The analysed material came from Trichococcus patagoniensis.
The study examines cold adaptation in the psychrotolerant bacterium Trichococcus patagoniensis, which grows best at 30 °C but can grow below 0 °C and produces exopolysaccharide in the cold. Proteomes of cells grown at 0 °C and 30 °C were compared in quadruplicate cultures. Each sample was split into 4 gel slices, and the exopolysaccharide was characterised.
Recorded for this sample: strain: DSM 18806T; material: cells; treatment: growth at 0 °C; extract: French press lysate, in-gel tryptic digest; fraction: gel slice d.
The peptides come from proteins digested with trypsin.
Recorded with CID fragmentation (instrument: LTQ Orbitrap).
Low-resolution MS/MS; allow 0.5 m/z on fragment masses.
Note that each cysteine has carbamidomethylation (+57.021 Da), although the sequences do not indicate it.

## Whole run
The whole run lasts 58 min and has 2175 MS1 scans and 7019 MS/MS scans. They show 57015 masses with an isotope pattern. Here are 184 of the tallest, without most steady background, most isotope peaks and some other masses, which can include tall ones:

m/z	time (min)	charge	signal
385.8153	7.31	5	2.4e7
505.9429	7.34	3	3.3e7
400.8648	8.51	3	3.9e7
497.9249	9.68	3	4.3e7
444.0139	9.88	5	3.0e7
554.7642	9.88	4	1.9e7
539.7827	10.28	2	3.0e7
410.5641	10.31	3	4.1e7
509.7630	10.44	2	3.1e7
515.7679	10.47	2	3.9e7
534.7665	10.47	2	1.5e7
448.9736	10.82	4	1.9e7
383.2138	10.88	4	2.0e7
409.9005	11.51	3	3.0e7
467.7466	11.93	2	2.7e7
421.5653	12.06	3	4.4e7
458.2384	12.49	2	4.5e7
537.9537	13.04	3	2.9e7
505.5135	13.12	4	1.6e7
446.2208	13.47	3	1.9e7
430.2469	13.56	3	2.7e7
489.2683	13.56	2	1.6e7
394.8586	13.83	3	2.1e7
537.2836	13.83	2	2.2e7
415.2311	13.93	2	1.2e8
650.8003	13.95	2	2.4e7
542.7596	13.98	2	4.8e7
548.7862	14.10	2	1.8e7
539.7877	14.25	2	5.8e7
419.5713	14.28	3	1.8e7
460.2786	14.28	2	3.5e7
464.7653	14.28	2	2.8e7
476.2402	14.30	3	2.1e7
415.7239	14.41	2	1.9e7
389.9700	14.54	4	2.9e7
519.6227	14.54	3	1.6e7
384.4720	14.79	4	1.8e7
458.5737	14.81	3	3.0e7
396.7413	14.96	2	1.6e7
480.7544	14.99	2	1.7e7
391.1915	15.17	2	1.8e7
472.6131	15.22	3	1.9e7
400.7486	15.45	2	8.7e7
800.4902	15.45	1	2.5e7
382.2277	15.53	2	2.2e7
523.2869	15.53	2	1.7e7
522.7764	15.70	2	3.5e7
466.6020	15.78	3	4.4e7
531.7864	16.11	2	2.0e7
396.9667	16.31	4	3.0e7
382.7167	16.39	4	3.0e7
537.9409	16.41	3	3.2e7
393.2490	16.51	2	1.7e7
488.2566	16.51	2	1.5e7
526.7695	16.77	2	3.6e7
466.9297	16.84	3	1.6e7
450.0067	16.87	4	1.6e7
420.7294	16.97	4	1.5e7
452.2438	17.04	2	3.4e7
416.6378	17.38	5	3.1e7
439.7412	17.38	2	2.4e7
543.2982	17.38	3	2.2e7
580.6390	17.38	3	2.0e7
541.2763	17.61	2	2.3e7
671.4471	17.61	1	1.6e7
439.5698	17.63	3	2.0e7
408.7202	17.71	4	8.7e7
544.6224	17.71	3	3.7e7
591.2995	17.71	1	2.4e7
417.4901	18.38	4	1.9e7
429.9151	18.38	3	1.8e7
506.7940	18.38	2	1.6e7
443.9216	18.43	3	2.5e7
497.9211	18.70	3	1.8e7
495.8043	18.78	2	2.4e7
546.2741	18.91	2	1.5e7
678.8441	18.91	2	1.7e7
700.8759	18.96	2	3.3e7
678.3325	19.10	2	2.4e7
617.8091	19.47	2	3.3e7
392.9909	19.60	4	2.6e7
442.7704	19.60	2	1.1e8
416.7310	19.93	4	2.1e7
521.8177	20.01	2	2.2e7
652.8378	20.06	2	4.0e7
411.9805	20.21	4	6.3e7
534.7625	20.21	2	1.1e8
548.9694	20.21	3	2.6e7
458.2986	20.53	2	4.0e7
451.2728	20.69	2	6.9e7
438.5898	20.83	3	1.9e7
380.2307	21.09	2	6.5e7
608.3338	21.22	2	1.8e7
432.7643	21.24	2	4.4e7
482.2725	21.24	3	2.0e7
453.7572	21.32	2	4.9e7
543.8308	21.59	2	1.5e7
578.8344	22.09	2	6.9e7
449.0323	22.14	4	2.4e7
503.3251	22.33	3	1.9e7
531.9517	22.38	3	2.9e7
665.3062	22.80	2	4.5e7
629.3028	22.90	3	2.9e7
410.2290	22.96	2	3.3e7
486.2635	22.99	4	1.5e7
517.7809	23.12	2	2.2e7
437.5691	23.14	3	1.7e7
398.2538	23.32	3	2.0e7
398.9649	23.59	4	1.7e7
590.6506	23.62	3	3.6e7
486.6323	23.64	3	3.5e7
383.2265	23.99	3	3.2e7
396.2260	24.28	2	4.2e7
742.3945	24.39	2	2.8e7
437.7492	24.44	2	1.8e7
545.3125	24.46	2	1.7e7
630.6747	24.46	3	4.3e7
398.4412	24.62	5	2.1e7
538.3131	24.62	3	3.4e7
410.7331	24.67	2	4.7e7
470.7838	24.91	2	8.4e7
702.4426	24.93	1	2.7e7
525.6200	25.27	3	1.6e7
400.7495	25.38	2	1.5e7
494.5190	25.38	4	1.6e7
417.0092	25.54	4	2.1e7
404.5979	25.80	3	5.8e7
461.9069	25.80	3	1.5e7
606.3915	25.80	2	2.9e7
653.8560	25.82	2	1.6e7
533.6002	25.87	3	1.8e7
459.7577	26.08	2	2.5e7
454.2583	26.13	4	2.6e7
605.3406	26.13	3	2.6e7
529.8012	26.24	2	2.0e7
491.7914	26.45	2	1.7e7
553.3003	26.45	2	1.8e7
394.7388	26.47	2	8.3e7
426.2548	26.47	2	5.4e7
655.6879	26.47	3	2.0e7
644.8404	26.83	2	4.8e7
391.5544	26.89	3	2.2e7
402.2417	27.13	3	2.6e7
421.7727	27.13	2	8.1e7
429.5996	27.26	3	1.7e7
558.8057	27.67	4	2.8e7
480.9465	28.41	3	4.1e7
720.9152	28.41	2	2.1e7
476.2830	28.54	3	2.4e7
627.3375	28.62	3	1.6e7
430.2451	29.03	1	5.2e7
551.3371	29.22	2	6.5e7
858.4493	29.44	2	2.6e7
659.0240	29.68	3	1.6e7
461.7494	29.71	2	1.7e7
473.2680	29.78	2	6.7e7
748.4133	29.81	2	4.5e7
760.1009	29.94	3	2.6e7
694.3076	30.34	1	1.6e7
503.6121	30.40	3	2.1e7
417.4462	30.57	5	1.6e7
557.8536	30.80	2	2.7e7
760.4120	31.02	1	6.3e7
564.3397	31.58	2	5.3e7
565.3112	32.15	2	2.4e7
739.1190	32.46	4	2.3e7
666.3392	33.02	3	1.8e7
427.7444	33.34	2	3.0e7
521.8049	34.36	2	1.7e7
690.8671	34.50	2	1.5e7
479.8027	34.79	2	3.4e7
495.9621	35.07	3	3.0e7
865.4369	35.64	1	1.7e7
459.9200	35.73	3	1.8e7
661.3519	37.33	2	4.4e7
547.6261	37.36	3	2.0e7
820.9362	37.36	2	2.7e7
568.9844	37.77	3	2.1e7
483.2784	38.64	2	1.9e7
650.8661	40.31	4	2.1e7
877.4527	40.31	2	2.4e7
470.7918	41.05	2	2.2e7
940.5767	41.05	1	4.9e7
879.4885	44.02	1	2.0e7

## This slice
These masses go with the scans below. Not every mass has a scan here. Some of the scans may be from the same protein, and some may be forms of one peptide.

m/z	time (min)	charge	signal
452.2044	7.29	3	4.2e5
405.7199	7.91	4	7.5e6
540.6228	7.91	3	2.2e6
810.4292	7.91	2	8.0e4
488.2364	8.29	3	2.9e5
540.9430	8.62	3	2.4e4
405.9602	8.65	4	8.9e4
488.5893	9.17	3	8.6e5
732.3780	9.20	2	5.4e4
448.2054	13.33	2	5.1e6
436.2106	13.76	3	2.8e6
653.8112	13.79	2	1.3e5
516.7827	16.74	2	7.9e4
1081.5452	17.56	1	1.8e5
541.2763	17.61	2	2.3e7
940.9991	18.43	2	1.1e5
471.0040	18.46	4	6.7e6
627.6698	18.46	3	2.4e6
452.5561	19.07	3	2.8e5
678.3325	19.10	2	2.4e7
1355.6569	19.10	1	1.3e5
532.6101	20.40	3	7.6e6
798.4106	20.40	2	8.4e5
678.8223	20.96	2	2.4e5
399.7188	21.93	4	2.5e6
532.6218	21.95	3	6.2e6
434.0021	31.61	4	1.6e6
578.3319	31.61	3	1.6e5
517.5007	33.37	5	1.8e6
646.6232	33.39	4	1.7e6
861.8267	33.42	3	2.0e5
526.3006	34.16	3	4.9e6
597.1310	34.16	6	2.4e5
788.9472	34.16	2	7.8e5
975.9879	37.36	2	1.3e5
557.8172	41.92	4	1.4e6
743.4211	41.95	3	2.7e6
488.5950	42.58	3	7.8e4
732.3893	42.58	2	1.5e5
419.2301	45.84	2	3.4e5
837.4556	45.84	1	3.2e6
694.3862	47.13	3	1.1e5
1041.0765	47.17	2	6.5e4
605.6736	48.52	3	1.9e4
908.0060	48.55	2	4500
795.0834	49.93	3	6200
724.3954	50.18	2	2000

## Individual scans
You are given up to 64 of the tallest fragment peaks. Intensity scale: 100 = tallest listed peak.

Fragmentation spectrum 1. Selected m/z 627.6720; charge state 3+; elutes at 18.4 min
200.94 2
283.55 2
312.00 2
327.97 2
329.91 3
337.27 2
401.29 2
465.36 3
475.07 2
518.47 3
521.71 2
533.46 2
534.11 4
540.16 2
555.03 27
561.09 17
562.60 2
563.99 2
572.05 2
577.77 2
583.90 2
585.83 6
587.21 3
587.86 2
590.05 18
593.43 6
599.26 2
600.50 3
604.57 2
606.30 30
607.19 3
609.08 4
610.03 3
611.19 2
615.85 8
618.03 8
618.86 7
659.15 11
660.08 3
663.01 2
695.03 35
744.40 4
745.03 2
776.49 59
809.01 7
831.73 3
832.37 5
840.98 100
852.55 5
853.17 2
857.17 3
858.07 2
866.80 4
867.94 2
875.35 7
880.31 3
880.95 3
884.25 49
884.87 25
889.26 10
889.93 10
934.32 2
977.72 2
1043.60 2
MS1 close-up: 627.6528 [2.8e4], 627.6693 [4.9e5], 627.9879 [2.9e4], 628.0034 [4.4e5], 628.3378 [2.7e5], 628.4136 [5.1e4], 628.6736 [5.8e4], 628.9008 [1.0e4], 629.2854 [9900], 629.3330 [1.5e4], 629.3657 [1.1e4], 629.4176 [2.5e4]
Proposed peptides:
* LSEYAM[Oxidation]QLQEKQKLR, almost certain
From: Small ribosomal subunit protein uS4 (rpsD, A0A2T5IR70)
Annotation:
mz,ion
200.94,b2
555.03,y13-H2O+++
561.09,y13+++
585.83,y9++
590.05,y14+++
659.15,y10++
695.03,y11++
776.49,y12++
840.98,y13++
884.25,y14++

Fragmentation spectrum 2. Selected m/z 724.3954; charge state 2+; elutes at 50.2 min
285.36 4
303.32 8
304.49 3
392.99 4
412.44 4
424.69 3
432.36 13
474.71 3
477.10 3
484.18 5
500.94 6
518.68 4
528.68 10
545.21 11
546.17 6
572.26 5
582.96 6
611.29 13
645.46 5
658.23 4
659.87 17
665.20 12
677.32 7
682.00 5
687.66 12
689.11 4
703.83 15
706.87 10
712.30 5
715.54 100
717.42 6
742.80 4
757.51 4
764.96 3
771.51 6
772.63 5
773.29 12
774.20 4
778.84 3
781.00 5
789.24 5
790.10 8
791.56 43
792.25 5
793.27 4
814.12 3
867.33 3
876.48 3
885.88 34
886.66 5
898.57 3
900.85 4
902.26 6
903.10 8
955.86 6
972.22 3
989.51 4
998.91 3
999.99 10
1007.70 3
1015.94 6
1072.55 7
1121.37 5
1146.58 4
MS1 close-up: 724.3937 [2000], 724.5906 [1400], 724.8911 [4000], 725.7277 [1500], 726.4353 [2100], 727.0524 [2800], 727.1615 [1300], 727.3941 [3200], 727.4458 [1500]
Proposed peptides:
* QGVNFMILLEQR, almost certain
From: Small ribosomal subunit protein uS4 (rpsD, A0A2T5IR70)
Annotation:
mz,ion
432.36,y3
545.21,y4
658.23,y5
677.32,b6
715.54,precursor-H2O++
771.51,y6
773.29,b7-NH3
774.20,b7-NH3 13C
790.10,b7
1146.58,y9-NH3

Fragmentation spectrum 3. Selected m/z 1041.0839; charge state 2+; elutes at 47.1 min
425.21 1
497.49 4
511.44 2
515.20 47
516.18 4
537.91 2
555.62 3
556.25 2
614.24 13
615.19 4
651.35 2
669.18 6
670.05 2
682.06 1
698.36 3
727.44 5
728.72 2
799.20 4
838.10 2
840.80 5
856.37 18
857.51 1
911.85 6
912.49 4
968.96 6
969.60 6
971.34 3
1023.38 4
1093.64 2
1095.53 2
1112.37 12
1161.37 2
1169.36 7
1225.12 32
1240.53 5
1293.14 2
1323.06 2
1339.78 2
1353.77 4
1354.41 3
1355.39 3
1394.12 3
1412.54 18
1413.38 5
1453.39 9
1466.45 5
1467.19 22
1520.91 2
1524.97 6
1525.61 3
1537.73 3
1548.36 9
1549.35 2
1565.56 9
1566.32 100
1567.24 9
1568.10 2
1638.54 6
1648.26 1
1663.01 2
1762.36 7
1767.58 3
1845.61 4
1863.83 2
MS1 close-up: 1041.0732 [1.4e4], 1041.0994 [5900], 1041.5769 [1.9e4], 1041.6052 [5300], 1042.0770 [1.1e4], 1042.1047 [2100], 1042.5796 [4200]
Proposed peptides:
* LAEEILGDAEAIELVPVTAK, almost certain
From: Amino acid ABC transporter substrate-binding protein (PAAT family) (C8U37_11425, A0A2T5IHG3)
Annotation:
mz,ion
515.20,y5
516.18,y5 13C
556.25,b5
614.24,y6
615.19,y6 13C
651.35,b6-H2O
669.18,b6
670.05,b6 13C
727.44,y7
856.37,y8
857.51,y8 13C
912.49,b9
969.60,y9
1112.37,b11
1169.36,y11
1240.53,y12
1354.41,b13
1355.39,b13 13C
1412.54,y14
1413.38,y14 13C
1525.61,y15
1863.83,b18

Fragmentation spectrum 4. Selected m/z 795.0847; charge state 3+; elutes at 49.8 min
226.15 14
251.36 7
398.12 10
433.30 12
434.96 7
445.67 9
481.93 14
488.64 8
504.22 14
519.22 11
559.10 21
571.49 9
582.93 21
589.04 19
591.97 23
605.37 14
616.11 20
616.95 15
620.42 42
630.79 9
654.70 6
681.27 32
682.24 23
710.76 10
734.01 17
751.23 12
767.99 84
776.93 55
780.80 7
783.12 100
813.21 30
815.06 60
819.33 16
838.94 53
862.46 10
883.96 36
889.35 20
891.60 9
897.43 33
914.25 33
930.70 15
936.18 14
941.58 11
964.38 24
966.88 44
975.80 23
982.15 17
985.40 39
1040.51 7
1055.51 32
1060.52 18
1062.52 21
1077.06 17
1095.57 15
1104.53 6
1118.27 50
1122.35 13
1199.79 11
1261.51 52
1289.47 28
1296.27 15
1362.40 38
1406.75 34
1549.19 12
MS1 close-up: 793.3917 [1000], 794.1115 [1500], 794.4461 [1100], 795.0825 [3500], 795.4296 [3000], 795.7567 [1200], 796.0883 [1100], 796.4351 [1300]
Proposed peptides:
* ALALLTISDHILTGEETTAEER, highly likely
From: Purine nucleoside phosphorylase DeoD-type (deoD, A0A2T5IKW3)
Annotation:
mz,ion
481.93,b5
582.93,b6
710.76,b14++
783.12,b8
891.60,y16-H2O++
966.88,b19-H2O++
975.80,b19++
1040.51,b20++
1122.35,y10
1261.51,b12
1362.40,b13

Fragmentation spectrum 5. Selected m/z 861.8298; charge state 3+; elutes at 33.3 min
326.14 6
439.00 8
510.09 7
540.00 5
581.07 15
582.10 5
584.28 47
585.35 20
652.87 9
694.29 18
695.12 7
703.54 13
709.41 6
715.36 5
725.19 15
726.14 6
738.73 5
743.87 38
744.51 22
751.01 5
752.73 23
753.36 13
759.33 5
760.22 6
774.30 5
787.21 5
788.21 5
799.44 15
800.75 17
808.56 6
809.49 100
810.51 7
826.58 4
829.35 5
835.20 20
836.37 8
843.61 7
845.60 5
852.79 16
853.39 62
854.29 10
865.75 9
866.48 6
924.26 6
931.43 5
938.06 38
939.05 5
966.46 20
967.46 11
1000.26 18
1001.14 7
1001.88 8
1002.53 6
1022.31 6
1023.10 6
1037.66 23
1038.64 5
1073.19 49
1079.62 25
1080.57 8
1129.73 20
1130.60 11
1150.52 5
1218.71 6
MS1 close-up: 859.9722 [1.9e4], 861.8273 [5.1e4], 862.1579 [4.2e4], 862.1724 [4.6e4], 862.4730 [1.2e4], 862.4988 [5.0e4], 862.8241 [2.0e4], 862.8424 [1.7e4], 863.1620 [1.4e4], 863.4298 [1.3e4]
Proposed peptides:
* STHIAAKPGQIAETVLLPGDPLRAK, almost certain
From: Purine nucleoside phosphorylase DeoD-type (deoD, A0A2T5IKW3)
Annotation:
mz,ion
326.14,b3
439.00,b4
510.09,b5
581.07,b6
582.10,b6 13C
584.28,y5
585.35,y5 13C
652.87,b13++
703.54,b14++
709.41,b7
743.87,b15-H2O++
752.73,b15++
809.49,b16++
853.39,y8
854.29,y8 13C
865.75,b17++
938.06,y18++
966.46,y9
967.46,y9 13C
1000.26,b20++
1001.88,y19++
1037.66,y20++
1073.19,y21++
1079.62,y10
1080.57,y10 13C
1129.73,y22++

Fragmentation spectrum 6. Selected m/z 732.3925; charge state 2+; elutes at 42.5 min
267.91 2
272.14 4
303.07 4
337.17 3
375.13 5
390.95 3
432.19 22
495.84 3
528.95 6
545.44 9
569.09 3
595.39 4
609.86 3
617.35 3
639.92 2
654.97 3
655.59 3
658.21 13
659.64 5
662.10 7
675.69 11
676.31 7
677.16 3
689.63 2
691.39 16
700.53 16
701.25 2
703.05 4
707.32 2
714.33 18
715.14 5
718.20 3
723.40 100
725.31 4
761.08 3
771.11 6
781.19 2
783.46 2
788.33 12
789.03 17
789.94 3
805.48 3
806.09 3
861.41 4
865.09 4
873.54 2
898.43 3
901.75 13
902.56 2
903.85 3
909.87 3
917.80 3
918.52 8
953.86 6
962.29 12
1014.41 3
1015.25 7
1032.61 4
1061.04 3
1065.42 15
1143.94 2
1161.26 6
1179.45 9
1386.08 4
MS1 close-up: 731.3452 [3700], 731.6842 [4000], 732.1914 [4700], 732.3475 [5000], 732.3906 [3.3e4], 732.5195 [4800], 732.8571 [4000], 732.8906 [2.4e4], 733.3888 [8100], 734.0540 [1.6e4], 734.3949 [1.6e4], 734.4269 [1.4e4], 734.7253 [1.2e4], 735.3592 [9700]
Against scan 2, this peptide measures about 15.99 Da heavier. Recurring here: that scan's y3, y4 and y5. Moved by the same mass: scan 2's b7 to 806.09.
Proposed peptides:
* QGVNFM[Oxidation]ILLEQR, almost certain
From: Small ribosomal subunit protein uS4 (rpsD, A0A2T5IR70)
Annotation:
mz,ion
267.91,b3-NH3
303.07,y2
432.19,y3
528.95,b5-NH3
545.44,y4
658.21,y5
723.40,precursor-H2O++
788.33,b7-H2O
789.03,b7-NH3
789.94,b7-NH3 13C
806.09,b7
1014.41,b9-H2O
1015.25,b9-NH3
1065.42,y8
1179.45,y9

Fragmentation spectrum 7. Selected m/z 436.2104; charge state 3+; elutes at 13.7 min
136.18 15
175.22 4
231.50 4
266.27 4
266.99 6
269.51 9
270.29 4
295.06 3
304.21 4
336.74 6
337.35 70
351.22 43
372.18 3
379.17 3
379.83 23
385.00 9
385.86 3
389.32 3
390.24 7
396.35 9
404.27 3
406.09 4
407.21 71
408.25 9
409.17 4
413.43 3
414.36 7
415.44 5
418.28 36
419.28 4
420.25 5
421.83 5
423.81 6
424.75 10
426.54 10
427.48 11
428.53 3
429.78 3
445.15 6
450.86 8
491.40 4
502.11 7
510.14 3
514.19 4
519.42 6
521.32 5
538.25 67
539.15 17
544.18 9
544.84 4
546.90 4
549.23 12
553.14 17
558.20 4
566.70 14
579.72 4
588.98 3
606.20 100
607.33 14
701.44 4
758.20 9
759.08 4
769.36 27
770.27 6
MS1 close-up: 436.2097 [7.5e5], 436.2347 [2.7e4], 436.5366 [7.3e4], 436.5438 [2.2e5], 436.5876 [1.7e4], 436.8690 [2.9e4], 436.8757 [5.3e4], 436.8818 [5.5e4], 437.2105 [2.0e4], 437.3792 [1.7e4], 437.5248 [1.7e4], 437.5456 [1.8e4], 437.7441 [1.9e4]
Proposed peptides:
* LRHMYGMNER, almost certain
From: Small ribosomal subunit protein uS4 (rpsD, A0A2T5IR70)
Annotation:
mz,ion
175.22,y1
269.51,b4++
304.21,y2
351.22,b5++
379.83,b6++
385.00,y6++
407.21,b3
408.25,b3 13C
418.28,y3
419.28,y3 13C
445.15,b7++
450.86,y7++
538.25,b4
539.15,b4 13C
549.23,y4
566.70,b9++
606.20,y5
607.33,y5 13C
701.44,b5
758.20,b6
759.08,b6 13C
769.36,y6
770.27,y6 13C

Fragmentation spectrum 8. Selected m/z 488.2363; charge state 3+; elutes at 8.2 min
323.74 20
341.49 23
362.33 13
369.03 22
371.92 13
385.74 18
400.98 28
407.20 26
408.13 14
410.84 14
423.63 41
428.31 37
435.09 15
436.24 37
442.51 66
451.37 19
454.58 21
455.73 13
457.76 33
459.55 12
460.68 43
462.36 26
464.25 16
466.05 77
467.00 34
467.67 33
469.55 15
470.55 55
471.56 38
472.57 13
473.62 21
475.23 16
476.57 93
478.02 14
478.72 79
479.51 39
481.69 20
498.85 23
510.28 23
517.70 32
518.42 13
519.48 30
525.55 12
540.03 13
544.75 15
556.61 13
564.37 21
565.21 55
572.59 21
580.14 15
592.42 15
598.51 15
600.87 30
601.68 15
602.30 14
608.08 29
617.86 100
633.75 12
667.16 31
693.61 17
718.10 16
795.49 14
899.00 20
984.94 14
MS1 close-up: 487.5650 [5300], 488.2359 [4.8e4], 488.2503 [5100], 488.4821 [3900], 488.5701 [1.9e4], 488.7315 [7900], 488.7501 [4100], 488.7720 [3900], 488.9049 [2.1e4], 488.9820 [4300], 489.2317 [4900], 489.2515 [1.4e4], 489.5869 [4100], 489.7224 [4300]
Proposed peptides: unknown

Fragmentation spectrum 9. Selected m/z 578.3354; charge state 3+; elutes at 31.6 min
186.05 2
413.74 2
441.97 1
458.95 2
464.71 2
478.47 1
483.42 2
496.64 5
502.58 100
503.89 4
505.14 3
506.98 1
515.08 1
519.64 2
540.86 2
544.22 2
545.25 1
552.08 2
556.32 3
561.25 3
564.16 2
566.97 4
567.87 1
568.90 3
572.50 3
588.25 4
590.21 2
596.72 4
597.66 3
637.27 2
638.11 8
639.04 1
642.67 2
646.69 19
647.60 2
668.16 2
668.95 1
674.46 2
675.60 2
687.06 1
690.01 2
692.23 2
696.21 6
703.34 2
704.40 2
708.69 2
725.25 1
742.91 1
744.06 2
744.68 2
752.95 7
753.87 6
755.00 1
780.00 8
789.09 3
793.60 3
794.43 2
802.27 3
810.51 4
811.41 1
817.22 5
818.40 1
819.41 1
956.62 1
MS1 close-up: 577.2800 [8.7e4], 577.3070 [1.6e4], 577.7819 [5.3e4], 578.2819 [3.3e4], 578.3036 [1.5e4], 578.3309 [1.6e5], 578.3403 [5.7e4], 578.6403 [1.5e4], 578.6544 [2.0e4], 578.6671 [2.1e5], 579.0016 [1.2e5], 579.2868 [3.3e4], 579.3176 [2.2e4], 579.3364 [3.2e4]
Proposed peptides:
* LDNVVYRLGLASTRR, almost certain
From: Small ribosomal subunit protein uS4 (rpsD, A0A2T5IR70)
Annotation:
mz,ion
502.58,y13+++
590.21,y5
646.69,y11++
696.21,y12++
703.34,y6
752.95,y13++
780.00,b14++
810.51,y14++

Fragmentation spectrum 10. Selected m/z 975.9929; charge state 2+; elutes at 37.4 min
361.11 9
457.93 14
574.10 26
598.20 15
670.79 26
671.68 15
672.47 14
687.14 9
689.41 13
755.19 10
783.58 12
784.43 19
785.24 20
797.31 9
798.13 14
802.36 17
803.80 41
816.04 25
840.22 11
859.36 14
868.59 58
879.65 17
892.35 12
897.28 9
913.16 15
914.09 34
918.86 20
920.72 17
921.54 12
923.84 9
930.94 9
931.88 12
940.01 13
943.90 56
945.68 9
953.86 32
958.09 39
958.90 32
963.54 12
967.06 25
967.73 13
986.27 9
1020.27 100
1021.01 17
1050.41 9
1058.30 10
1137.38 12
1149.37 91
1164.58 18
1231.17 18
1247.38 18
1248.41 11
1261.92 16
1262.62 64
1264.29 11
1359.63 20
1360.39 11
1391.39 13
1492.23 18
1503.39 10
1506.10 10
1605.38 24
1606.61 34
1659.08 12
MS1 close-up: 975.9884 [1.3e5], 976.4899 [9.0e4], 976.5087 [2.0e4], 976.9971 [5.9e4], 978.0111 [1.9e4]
Proposed peptides:
* NTETNEIEGFEIDIAKK, almost certain
From: Amino acid ABC transporter substrate-binding protein (PAAT family) (C8U37_11425, A0A2T5IHG3)
Annotation:
mz,ion
574.10,y5
687.14,y6
785.24,b7-NH3
798.13,y7-H2O
802.36,b7
803.80,y14++
816.04,y7
868.59,y15++
913.16,b8-H2O
914.09,b8-NH3
918.86,y16++
963.54,y8
967.06,precursor-H2O++
1020.27,y9
1149.37,y10
1247.38,b11-NH3
1248.41,b11-NH3 13C
1262.62,y11
1264.29,b11
1391.39,y12
1492.23,b13
1605.38,b14
1606.61,y14

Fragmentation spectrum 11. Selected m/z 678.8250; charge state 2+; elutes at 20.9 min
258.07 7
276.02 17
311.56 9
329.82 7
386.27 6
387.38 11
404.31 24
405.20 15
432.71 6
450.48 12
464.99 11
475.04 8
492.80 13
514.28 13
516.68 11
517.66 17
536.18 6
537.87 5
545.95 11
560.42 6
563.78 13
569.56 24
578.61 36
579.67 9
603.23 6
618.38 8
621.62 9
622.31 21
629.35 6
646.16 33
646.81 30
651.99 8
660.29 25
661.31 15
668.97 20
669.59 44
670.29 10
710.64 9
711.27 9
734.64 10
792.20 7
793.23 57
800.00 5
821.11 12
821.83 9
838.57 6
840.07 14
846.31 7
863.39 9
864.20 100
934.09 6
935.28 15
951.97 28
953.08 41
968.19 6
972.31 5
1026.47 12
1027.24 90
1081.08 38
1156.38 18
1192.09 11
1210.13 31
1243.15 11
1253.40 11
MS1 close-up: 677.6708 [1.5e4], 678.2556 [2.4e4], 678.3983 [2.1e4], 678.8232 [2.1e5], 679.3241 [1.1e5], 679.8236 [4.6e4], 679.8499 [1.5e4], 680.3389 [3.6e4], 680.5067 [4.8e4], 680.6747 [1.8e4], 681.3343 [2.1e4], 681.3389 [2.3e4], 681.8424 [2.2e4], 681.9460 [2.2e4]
Against scan 1, the neutral mass is about 524.36 Da lighter. Moved by the same mass, divided by the ion's charge: scan 1's y11++ to 432.71 (y7++ here), y12++ to 514.28 (y8++ here), y13++ to 578.61 (y9++ here), y14++ to 622.31 (y10++ here).
Proposed peptides:
* LSEYAM[Oxidation]Q[Deamidated]LQEK, more likely than not
* LSEYAM[Oxidation]QLQ[Deamidated]EK, less likely
Too few site-determining ions to place the modification firmly.
From: Small ribosomal subunit protein uS4 (rpsD, A0A2T5IR70)
Annotation (best match):
mz,ion
258.07,y2-H2O
276.02,y2
329.82,b3
432.71,y7++
464.99,a4
475.04,b4-H2O
492.80,b4
514.28,y8++
536.18,a5
545.95,b5-H2O
578.61,y9++
622.31,y10++
646.16,y5
669.59,precursor-H2O++
711.27,b6
793.23,y6
840.07,b7
846.31,y7-H2O
864.20,y7
935.28,b8-H2O
953.08,b8
1027.24,y8
1081.08,b9
1156.38,y9
1210.13,b10
1243.15,y10

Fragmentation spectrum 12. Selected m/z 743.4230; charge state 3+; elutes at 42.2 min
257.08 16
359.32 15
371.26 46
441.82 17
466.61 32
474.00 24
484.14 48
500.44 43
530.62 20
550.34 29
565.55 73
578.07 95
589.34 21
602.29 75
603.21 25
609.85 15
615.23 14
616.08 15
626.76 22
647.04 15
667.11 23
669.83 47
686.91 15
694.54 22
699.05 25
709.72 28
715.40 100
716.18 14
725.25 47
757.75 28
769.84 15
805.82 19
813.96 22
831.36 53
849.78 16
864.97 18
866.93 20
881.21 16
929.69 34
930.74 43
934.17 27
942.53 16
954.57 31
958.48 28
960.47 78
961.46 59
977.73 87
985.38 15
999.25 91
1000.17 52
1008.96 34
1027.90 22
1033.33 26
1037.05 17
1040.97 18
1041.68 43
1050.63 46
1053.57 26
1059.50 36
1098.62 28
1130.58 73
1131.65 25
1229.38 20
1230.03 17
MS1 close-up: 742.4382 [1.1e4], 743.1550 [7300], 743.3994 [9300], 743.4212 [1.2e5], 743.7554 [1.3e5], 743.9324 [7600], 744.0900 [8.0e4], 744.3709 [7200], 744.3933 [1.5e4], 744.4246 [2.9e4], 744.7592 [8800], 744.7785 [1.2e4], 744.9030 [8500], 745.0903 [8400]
Proposed peptides:
* RVDIPSYEVAVGQVIGLREK, almost certain
From: Small ribosomal subunit protein uS4 (rpsD, A0A2T5IR70)
Annotation:
mz,ion
371.26,b3
466.61,y13+++
484.14,b4
500.44,y9++
565.55,b10++
602.29,y5
603.21,y5 13C
615.23,b11++
715.40,y6
757.75,b14++
813.96,b15++
831.36,b7
929.69,y17++
942.53,y8
960.47,b8
961.46,b8 13C
1037.05,y19++
1041.68,b19++
1059.50,b9
1098.62,y10
1130.58,b10
1131.65,b10 13C

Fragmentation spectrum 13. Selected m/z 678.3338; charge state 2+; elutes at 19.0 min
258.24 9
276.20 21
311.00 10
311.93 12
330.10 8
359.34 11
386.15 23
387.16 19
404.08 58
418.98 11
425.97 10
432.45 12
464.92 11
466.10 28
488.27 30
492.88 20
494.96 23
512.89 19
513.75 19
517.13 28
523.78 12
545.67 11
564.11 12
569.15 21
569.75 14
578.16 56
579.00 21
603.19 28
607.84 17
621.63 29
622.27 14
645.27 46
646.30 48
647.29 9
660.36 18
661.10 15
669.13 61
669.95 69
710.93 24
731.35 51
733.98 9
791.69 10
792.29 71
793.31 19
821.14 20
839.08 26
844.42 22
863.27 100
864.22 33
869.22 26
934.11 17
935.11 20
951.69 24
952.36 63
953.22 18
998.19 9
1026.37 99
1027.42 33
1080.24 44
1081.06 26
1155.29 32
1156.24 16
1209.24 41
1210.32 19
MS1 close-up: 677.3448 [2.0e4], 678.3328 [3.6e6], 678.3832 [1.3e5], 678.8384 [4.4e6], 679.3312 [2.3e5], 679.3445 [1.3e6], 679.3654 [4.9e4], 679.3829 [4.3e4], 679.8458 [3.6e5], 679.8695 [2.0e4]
Proposed peptides:
* LSEYAM[Oxidation]QLQEK, almost certain
From: Small ribosomal subunit protein uS4 (rpsD, A0A2T5IR70)
Annotation:
mz,ion
276.20,y2
311.93,b3-H2O
330.10,b3
386.15,y3-H2O
404.08,y3
492.88,b4
517.13,y4
564.11,b5
578.16,y9++
621.63,y10++
645.27,y5
669.13,precursor-H2O++
792.29,y6
793.31,y6 13C
821.14,b7-H2O
839.08,b7
863.27,y7
864.22,y7 13C
952.36,b8
953.22,b8 13C
1026.37,y8
1027.42,y8 13C
1080.24,b9
1081.06,b9 13C
1155.29,y9
1156.24,y9 13C
1209.24,b10
1210.32,b10 13C

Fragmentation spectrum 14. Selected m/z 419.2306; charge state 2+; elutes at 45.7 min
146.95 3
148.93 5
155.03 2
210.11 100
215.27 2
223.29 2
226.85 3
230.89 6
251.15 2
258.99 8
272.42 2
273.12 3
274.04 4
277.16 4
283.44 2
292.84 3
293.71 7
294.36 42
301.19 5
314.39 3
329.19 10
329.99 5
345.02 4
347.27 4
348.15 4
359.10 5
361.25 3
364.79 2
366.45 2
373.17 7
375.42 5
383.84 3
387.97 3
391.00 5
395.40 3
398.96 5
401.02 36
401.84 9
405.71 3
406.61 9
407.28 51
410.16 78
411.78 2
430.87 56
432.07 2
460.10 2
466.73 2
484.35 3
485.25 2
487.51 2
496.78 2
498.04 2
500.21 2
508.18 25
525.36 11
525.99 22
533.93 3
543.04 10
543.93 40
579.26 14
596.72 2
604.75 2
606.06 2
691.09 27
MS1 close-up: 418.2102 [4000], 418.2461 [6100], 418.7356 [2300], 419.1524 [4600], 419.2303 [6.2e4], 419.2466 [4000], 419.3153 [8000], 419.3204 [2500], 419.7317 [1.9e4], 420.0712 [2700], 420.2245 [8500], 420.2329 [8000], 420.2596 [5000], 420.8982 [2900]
Proposed peptides:
* [Gln->pyro-Glu]-QFATLFK, highly likely
From: Small ribosomal subunit protein uS4 (rpsD, A0A2T5IR70)
Annotation:
mz,ion
146.95,y1
230.89,a2
258.99,b2
407.28,y3
410.16,precursor-H2O++
430.87,b4
432.07,b4 13C
508.18,y4
525.99,b5-H2O
543.93,b5
579.26,y5
691.09,b6

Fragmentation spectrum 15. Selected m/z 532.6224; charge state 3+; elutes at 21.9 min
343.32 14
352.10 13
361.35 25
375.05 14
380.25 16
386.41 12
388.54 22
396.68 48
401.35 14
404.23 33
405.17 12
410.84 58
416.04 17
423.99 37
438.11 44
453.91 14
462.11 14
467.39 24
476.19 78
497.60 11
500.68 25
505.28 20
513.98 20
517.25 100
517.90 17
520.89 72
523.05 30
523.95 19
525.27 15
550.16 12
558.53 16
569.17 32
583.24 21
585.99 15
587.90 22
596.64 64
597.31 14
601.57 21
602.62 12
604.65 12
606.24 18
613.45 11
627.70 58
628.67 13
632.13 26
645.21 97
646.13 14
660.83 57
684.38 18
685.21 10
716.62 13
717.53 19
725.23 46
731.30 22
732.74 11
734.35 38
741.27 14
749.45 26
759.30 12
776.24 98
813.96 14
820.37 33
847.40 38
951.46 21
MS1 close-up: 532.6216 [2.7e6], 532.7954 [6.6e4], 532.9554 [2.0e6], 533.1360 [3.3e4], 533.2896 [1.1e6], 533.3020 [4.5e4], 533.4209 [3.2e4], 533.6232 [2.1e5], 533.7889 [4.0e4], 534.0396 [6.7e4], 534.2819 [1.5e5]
Compared with scan 13, the neutral mass is about 240.19 Da heavier. Shared peaks include scan 13's y3, y4 and y5.
Proposed peptides:
* KKLSEYAMQLQEK, almost certain
From: Small ribosomal subunit protein uS4 (rpsD, A0A2T5IR70)
Annotation:
mz,ion
404.23,y3
405.17,y3 13C
410.84,b7++
423.99,y7++
476.19,b8++
517.25,y4
596.64,b10++
645.21,y5
646.13,y5 13C
660.83,b11++
725.23,b12++
734.35,y12++
749.45,b6
776.24,y6
820.37,b7
847.40,y7
951.46,b8

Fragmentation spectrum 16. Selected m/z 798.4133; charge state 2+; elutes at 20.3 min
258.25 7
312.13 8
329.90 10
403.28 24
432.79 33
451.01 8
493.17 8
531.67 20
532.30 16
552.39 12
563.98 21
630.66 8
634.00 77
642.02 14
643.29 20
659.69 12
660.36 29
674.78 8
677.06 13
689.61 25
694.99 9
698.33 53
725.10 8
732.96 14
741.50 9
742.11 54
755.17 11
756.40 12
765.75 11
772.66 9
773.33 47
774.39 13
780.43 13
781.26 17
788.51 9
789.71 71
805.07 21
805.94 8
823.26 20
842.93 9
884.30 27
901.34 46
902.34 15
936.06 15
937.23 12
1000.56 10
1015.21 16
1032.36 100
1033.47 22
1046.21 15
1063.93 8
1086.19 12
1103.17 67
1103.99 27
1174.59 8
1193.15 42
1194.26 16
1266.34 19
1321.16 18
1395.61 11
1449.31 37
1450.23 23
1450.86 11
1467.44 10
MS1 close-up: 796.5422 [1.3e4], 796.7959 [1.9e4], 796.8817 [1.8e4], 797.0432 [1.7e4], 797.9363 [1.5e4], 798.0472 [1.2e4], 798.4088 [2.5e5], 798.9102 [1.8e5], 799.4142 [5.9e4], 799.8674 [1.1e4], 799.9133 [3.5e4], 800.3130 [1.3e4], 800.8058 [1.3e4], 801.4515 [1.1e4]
Compared with scan 13, this peptide measures about 240.16 Da heavier. Recurring here: that scan's b3, b4 and b5. Shifted by that mass: that scan's b10 to 1449.31 (b12 here), y6 to 1032.36 (y8 here), y7 to 1103.17 (y9 here), y8 to 1266.34 (y10 here), y9 to 1395.61 (y11 here).
Proposed peptides:
* LSEYAMQLQEKQK, almost certain
From: Small ribosomal subunit protein uS4 (rpsD, A0A2T5IR70)
Annotation:
mz,ion
312.13,b3-H2O
329.90,b3
403.28,y3
451.01,y7++
493.17,b4
532.30,y4
552.39,y9++
563.98,b5
634.00,y10++
660.36,y5
677.06,b6-H2O
694.99,b6
698.33,y11++
742.11,y12++
755.17,y6-H2O
773.33,y6
774.39,y6 13C
789.71,precursor-H2O++
805.07,b7-H2O
805.94,b7-H2O 13C
823.26,b7
884.30,y7-NH3
901.34,y7
902.34,y7 13C
1032.36,y8
1033.47,y8 13C
1046.21,b9-H2O
1103.17,y9
1103.99,y9 13C
1193.15,b10
1194.26,b10 13C
1266.34,y10
1395.61,y11
1449.31,b12
1450.23,b12 13C

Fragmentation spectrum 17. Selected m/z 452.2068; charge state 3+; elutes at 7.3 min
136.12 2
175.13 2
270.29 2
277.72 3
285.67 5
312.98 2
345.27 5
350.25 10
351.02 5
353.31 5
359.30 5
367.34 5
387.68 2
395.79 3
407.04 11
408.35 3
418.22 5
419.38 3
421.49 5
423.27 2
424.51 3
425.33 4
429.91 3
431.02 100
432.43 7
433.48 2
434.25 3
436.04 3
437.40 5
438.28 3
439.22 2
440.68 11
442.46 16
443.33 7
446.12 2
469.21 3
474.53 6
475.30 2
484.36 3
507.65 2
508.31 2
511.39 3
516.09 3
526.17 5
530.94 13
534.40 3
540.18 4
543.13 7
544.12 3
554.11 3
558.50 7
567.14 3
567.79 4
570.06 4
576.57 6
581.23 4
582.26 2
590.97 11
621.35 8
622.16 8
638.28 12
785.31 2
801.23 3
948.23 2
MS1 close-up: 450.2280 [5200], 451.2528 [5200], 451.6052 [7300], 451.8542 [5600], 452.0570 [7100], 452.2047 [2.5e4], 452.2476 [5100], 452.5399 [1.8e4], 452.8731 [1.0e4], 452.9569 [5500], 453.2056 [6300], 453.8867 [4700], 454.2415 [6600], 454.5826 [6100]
Against scan 7, the neutral mass is about 47.99 Da heavier. Shared peaks include that scan's b3, y1 and y3. Shifted by that mass, divided by the ion's charge: that scan's b7++ to 469.21, b9++ to 590.97.
Proposed peptides:
* LRHM[Dioxidation]YGM[Oxidation]NER, highly likely
From: Small ribosomal subunit protein uS4 (rpsD, A0A2T5IR70)
Annotation:
mz,ion
136.12,Y immonium
175.13,y1
395.79,b6++
407.04,b3
418.22,y3
469.21,b7++
526.17,b8++
543.13,y8++
570.06,b4
590.97,b9++
621.35,y9++
622.16,y5
785.31,y6
948.23,y7

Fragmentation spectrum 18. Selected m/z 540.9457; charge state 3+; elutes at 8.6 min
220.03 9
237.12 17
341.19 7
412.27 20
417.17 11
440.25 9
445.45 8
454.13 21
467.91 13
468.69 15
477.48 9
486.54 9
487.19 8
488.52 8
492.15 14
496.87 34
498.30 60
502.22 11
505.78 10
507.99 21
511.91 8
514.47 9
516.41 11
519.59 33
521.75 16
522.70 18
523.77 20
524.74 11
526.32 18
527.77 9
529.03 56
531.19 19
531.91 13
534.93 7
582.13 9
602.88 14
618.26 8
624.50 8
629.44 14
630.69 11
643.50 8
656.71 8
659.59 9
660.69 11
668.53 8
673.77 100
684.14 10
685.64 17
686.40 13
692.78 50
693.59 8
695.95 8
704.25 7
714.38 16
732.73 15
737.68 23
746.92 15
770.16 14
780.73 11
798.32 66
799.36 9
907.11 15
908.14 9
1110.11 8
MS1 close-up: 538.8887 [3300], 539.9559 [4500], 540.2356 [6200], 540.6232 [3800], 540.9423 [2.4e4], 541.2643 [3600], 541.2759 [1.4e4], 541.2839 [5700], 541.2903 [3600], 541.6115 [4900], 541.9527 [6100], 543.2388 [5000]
Proposed peptides:
* VHM[Oxidation]ESLGHPVAGDKK, highly likely
From: Pseudouridine synthase (C8U37_12715, A0A2T5I9Y5)
Annotation:
mz,ion
237.12,b2
341.19,y10+++
454.13,b8++
507.99,y14+++
534.93,precursor-H2O+++
582.13,b5-H2O
673.77,b13++
692.78,y13++
714.38,y7
737.68,b14++
770.16,b7

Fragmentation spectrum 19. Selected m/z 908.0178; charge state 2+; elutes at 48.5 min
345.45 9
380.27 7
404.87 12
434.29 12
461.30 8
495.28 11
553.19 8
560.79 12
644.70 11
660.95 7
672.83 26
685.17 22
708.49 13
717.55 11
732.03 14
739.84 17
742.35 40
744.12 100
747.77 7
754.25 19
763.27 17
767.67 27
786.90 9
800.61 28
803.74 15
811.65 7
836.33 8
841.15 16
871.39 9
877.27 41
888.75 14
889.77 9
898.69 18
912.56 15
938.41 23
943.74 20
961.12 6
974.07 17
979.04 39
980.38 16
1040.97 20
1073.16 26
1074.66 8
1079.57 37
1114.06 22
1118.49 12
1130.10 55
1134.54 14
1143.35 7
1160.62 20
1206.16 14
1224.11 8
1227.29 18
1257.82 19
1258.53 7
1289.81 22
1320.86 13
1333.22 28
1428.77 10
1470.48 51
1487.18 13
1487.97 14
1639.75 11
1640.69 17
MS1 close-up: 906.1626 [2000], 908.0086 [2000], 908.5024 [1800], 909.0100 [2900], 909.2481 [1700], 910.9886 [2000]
Proposed peptides:
* VDIPSYEVAVGQVIGLR, highly likely
From: Small ribosomal subunit protein uS4 (rpsD, A0A2T5IR70)
Annotation:
mz,ion
685.17,y6
742.35,y7
744.12,y14++
800.61,y15++
841.15,y8
898.69,precursor-H2O++
912.56,y9
974.07,b9
1073.16,b10
1130.10,b11
1258.53,b12
1470.48,b14
1640.69,b16

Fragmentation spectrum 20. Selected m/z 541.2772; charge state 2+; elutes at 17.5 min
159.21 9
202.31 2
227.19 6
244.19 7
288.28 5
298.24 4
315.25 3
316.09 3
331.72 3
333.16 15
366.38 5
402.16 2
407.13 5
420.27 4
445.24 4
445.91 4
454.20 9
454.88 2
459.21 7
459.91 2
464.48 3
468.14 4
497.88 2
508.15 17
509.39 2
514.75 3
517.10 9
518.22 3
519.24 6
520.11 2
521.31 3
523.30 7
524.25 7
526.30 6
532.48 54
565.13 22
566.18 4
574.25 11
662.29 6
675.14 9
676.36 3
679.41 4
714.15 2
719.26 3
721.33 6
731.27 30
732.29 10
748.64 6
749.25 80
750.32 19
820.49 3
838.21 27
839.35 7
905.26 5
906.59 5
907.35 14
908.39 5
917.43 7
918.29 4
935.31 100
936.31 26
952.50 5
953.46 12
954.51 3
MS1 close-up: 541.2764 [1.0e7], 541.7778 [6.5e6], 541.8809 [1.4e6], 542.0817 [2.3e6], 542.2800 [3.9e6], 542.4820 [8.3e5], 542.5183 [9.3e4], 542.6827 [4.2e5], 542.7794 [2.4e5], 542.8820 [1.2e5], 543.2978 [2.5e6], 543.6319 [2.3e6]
Proposed peptides:
* SRYTGPSWK, almost certain
From: Small ribosomal subunit protein uS4 (rpsD, A0A2T5IR70)
Annotation:
mz,ion
159.21,W immonium
244.19,b2
316.09,y2-NH3
333.16,y2
402.16,y3-H2O
407.13,b3
508.15,b4
517.10,y4
518.22,y4 13C
532.48,precursor-H2O++
565.13,b5
566.18,b5 13C
574.25,y5
662.29,b6
675.14,y6
731.27,b7-H2O
749.25,b7
750.32,b7 13C
838.21,y7
839.35,y7 13C
907.35,a8
917.43,b8-H2O
935.31,b8
936.31,b8 13C

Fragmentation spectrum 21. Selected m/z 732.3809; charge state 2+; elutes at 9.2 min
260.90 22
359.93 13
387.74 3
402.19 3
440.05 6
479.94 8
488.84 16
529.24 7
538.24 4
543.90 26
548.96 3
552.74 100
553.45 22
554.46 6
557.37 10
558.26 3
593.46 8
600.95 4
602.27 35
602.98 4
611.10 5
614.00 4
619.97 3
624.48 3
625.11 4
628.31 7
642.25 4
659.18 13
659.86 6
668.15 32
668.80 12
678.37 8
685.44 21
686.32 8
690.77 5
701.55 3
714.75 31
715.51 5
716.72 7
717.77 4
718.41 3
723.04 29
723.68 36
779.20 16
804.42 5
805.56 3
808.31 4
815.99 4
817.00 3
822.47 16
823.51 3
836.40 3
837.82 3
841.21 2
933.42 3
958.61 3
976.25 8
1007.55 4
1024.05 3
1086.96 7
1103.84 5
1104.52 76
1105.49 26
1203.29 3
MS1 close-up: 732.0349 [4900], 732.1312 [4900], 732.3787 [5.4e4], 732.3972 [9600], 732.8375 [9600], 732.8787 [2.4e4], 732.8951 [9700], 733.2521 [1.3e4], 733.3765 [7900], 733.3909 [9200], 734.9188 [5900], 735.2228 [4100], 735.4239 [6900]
Proposed peptides:
* PYVPGQHGPNNRK, almost certain
From: Small ribosomal subunit protein uS4 (rpsD, A0A2T5IR70)
Annotation:
mz,ion
260.90,b2
359.93,b3
552.74,y10++
602.27,y11++
625.11,b6-NH3
628.31,y5
642.25,b6
659.18,b12++
685.44,y6
686.32,y6 13C
723.68,precursor-H2O++
779.20,b7
808.31,a8
822.47,y7
823.51,y7 13C
836.40,b8
1007.55,y9
1104.52,y10
1105.49,y10 13C

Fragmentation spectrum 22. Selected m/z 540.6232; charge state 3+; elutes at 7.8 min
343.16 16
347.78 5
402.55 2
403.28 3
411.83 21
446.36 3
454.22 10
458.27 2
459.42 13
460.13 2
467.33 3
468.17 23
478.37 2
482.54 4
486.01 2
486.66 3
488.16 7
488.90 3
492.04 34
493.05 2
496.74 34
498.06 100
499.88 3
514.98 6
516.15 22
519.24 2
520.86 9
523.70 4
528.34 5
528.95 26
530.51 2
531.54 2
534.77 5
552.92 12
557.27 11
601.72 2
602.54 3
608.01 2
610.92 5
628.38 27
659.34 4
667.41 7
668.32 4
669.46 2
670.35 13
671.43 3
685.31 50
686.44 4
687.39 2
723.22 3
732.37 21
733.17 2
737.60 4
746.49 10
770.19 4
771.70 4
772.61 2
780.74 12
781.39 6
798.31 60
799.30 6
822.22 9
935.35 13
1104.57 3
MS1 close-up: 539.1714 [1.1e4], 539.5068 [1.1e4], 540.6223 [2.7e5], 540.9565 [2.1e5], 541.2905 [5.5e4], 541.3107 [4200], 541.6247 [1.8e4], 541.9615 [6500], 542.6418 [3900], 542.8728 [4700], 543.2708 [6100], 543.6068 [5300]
Against scan 21, this peptide measures about 156.10 Da heavier. Recurring here: that scan's y5, y6, y7, y10 and y10++. Moved by the same mass: that scan's b3 to 516.15 (b4 here), b6 to 798.31 (b7 here), b7 to 935.35 (b8 here).
Proposed peptides:
* RPYVPGQHGPNNRK, almost certain
From: Small ribosomal subunit protein uS4 (rpsD, A0A2T5IR70)
Annotation:
mz,ion
343.16,y6++
411.83,y7++
459.42,b8-H2O++
468.17,b8++
492.04,b13+++
496.74,b9++
516.15,b4
552.92,y10++
628.38,y5
659.34,b12++
670.35,b6
671.43,b6 13C
685.31,y6
686.44,y6 13C
732.37,y13++
798.31,b7
799.30,b7 13C
822.22,y7
935.35,b8
1104.57,y10

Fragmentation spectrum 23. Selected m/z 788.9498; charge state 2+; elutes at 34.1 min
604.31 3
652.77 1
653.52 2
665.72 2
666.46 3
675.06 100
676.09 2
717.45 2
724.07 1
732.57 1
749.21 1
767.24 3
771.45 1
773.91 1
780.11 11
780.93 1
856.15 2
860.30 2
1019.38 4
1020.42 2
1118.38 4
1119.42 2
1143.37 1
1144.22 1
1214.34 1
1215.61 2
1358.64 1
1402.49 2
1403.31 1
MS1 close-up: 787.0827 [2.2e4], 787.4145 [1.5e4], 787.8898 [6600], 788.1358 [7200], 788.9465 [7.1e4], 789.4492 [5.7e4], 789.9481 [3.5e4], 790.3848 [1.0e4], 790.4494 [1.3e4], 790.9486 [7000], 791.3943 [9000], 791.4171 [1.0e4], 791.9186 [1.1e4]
Proposed peptides:
* LDNVVYRLGLASTR, almost certain
From: Small ribosomal subunit protein uS4 (rpsD, A0A2T5IR70)
Annotation:
mz,ion
604.31,y6
675.06,y12++
717.45,y7
780.11,precursor-H2O++
1019.38,y9-NH3
1020.42,y9-NH3 13C
1118.38,y10-NH3
1119.42,y10-NH3 13C
1402.49,b13
1403.31,b13 13C

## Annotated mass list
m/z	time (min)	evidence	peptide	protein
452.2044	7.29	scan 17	LRHM[Dioxidation]YGM[Oxidation]NER	rpsD
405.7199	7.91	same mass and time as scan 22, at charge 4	RPYVPGQHGPNNRK	rpsD
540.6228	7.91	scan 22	RPYVPGQHGPNNRK	rpsD
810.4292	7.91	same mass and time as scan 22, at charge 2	RPYVPGQHGPNNRK	rpsD
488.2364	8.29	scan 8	unknown	-
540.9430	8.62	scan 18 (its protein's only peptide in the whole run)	VHM[Oxidation]ESLGHPVAGDKK	Pseudouridine synthase (A0A2T5I9Y5) (rests on one peptide)
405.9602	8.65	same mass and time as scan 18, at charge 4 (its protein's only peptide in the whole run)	VHM[Oxidation]ESLGHPVAGDKK	Pseudouridine synthase (A0A2T5I9Y5) (rests on one peptide)
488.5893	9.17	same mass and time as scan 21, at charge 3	PYVPGQHGPNNRK	rpsD
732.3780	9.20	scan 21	PYVPGQHGPNNRK	rpsD
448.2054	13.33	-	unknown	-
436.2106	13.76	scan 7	LRHMYGMNER	rpsD
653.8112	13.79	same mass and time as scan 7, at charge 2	LRHMYGMNER	rpsD
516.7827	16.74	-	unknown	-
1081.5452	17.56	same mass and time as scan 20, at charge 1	SRYTGPSWK	rpsD
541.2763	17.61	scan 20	SRYTGPSWK	rpsD
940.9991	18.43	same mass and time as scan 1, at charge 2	LSEYAM[Oxidation]QLQEKQKLR	rpsD
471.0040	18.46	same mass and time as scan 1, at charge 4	LSEYAM[Oxidation]QLQEKQKLR	rpsD
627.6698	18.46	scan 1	LSEYAM[Oxidation]QLQEKQKLR	rpsD
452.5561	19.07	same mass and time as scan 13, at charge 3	LSEYAM[Oxidation]QLQEK	rpsD
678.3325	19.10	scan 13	LSEYAM[Oxidation]QLQEK	rpsD
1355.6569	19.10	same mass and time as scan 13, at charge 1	LSEYAM[Oxidation]QLQEK	rpsD
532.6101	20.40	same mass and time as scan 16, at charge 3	LSEYAMQLQEKQK	rpsD
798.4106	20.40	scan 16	LSEYAMQLQEKQK	rpsD
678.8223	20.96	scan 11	LSEYAM[Oxidation]Q[Deamidated]LQEK (site uncertain)	rpsD
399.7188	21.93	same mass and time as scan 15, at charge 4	KKLSEYAMQLQEK	rpsD
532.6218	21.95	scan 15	KKLSEYAMQLQEK	rpsD
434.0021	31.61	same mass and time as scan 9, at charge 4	LDNVVYRLGLASTRR	rpsD
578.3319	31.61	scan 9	LDNVVYRLGLASTRR	rpsD
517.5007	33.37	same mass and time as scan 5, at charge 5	STHIAAKPGQIAETVLLPGDPLRAK	deoD
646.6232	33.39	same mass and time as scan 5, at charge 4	STHIAAKPGQIAETVLLPGDPLRAK	deoD
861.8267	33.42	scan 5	STHIAAKPGQIAETVLLPGDPLRAK	deoD
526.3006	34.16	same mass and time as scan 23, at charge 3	LDNVVYRLGLASTR	rpsD
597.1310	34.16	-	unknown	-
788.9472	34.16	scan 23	LDNVVYRLGLASTR	rpsD
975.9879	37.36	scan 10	NTETNEIEGFEIDIAKK	Amino acid ABC transporter substrate-binding protein (PAAT family) (A0A2T5IHG3)
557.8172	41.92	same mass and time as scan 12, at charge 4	RVDIPSYEVAVGQVIGLREK	rpsD
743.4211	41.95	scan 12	RVDIPSYEVAVGQVIGLREK	rpsD
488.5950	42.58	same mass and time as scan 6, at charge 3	QGVNFM[Oxidation]ILLEQR	rpsD
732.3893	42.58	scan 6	QGVNFM[Oxidation]ILLEQR	rpsD
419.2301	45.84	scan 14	[Gln->pyro-Glu]-QFATLFK	rpsD
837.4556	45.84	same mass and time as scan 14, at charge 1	[Gln->pyro-Glu]-QFATLFK	rpsD
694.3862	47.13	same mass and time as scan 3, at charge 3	LAEEILGDAEAIELVPVTAK	Amino acid ABC transporter substrate-binding protein (PAAT family) (A0A2T5IHG3)
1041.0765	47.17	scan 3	LAEEILGDAEAIELVPVTAK	Amino acid ABC transporter substrate-binding protein (PAAT family) (A0A2T5IHG3)
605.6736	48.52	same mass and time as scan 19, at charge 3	VDIPSYEVAVGQVIGLR	rpsD
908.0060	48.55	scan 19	VDIPSYEVAVGQVIGLR	rpsD
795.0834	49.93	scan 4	ALALLTISDHILTGEETTAEER	deoD
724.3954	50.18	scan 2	QGVNFMILLEQR	rpsD

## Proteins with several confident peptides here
- Scans 1, 2, 6, 7, 9, 11, 12, 13, 14, 15, 16, 17, 19, 20, 21, 22 and 23: 14 peptides of Small ribosomal subunit protein uS4 (rpsD, A0A2T5IR70). These scans cover residues 2-10, 29-73, 83-109 and 126-145 of its 203 residues.
- Scans 3 and 10: 2 peptides of Amino acid ABC transporter substrate-binding protein (PAAT family) (C8U37_11425, A0A2T5IHG3). These scans cover residues 69-105 of its 277 residues.
- Scans 4 and 5: 2 peptides of Purine nucleoside phosphorylase DeoD-type (deoD, A0A2T5IKW3). These scans cover residues 2-26 and 196-217 of its 233 residues.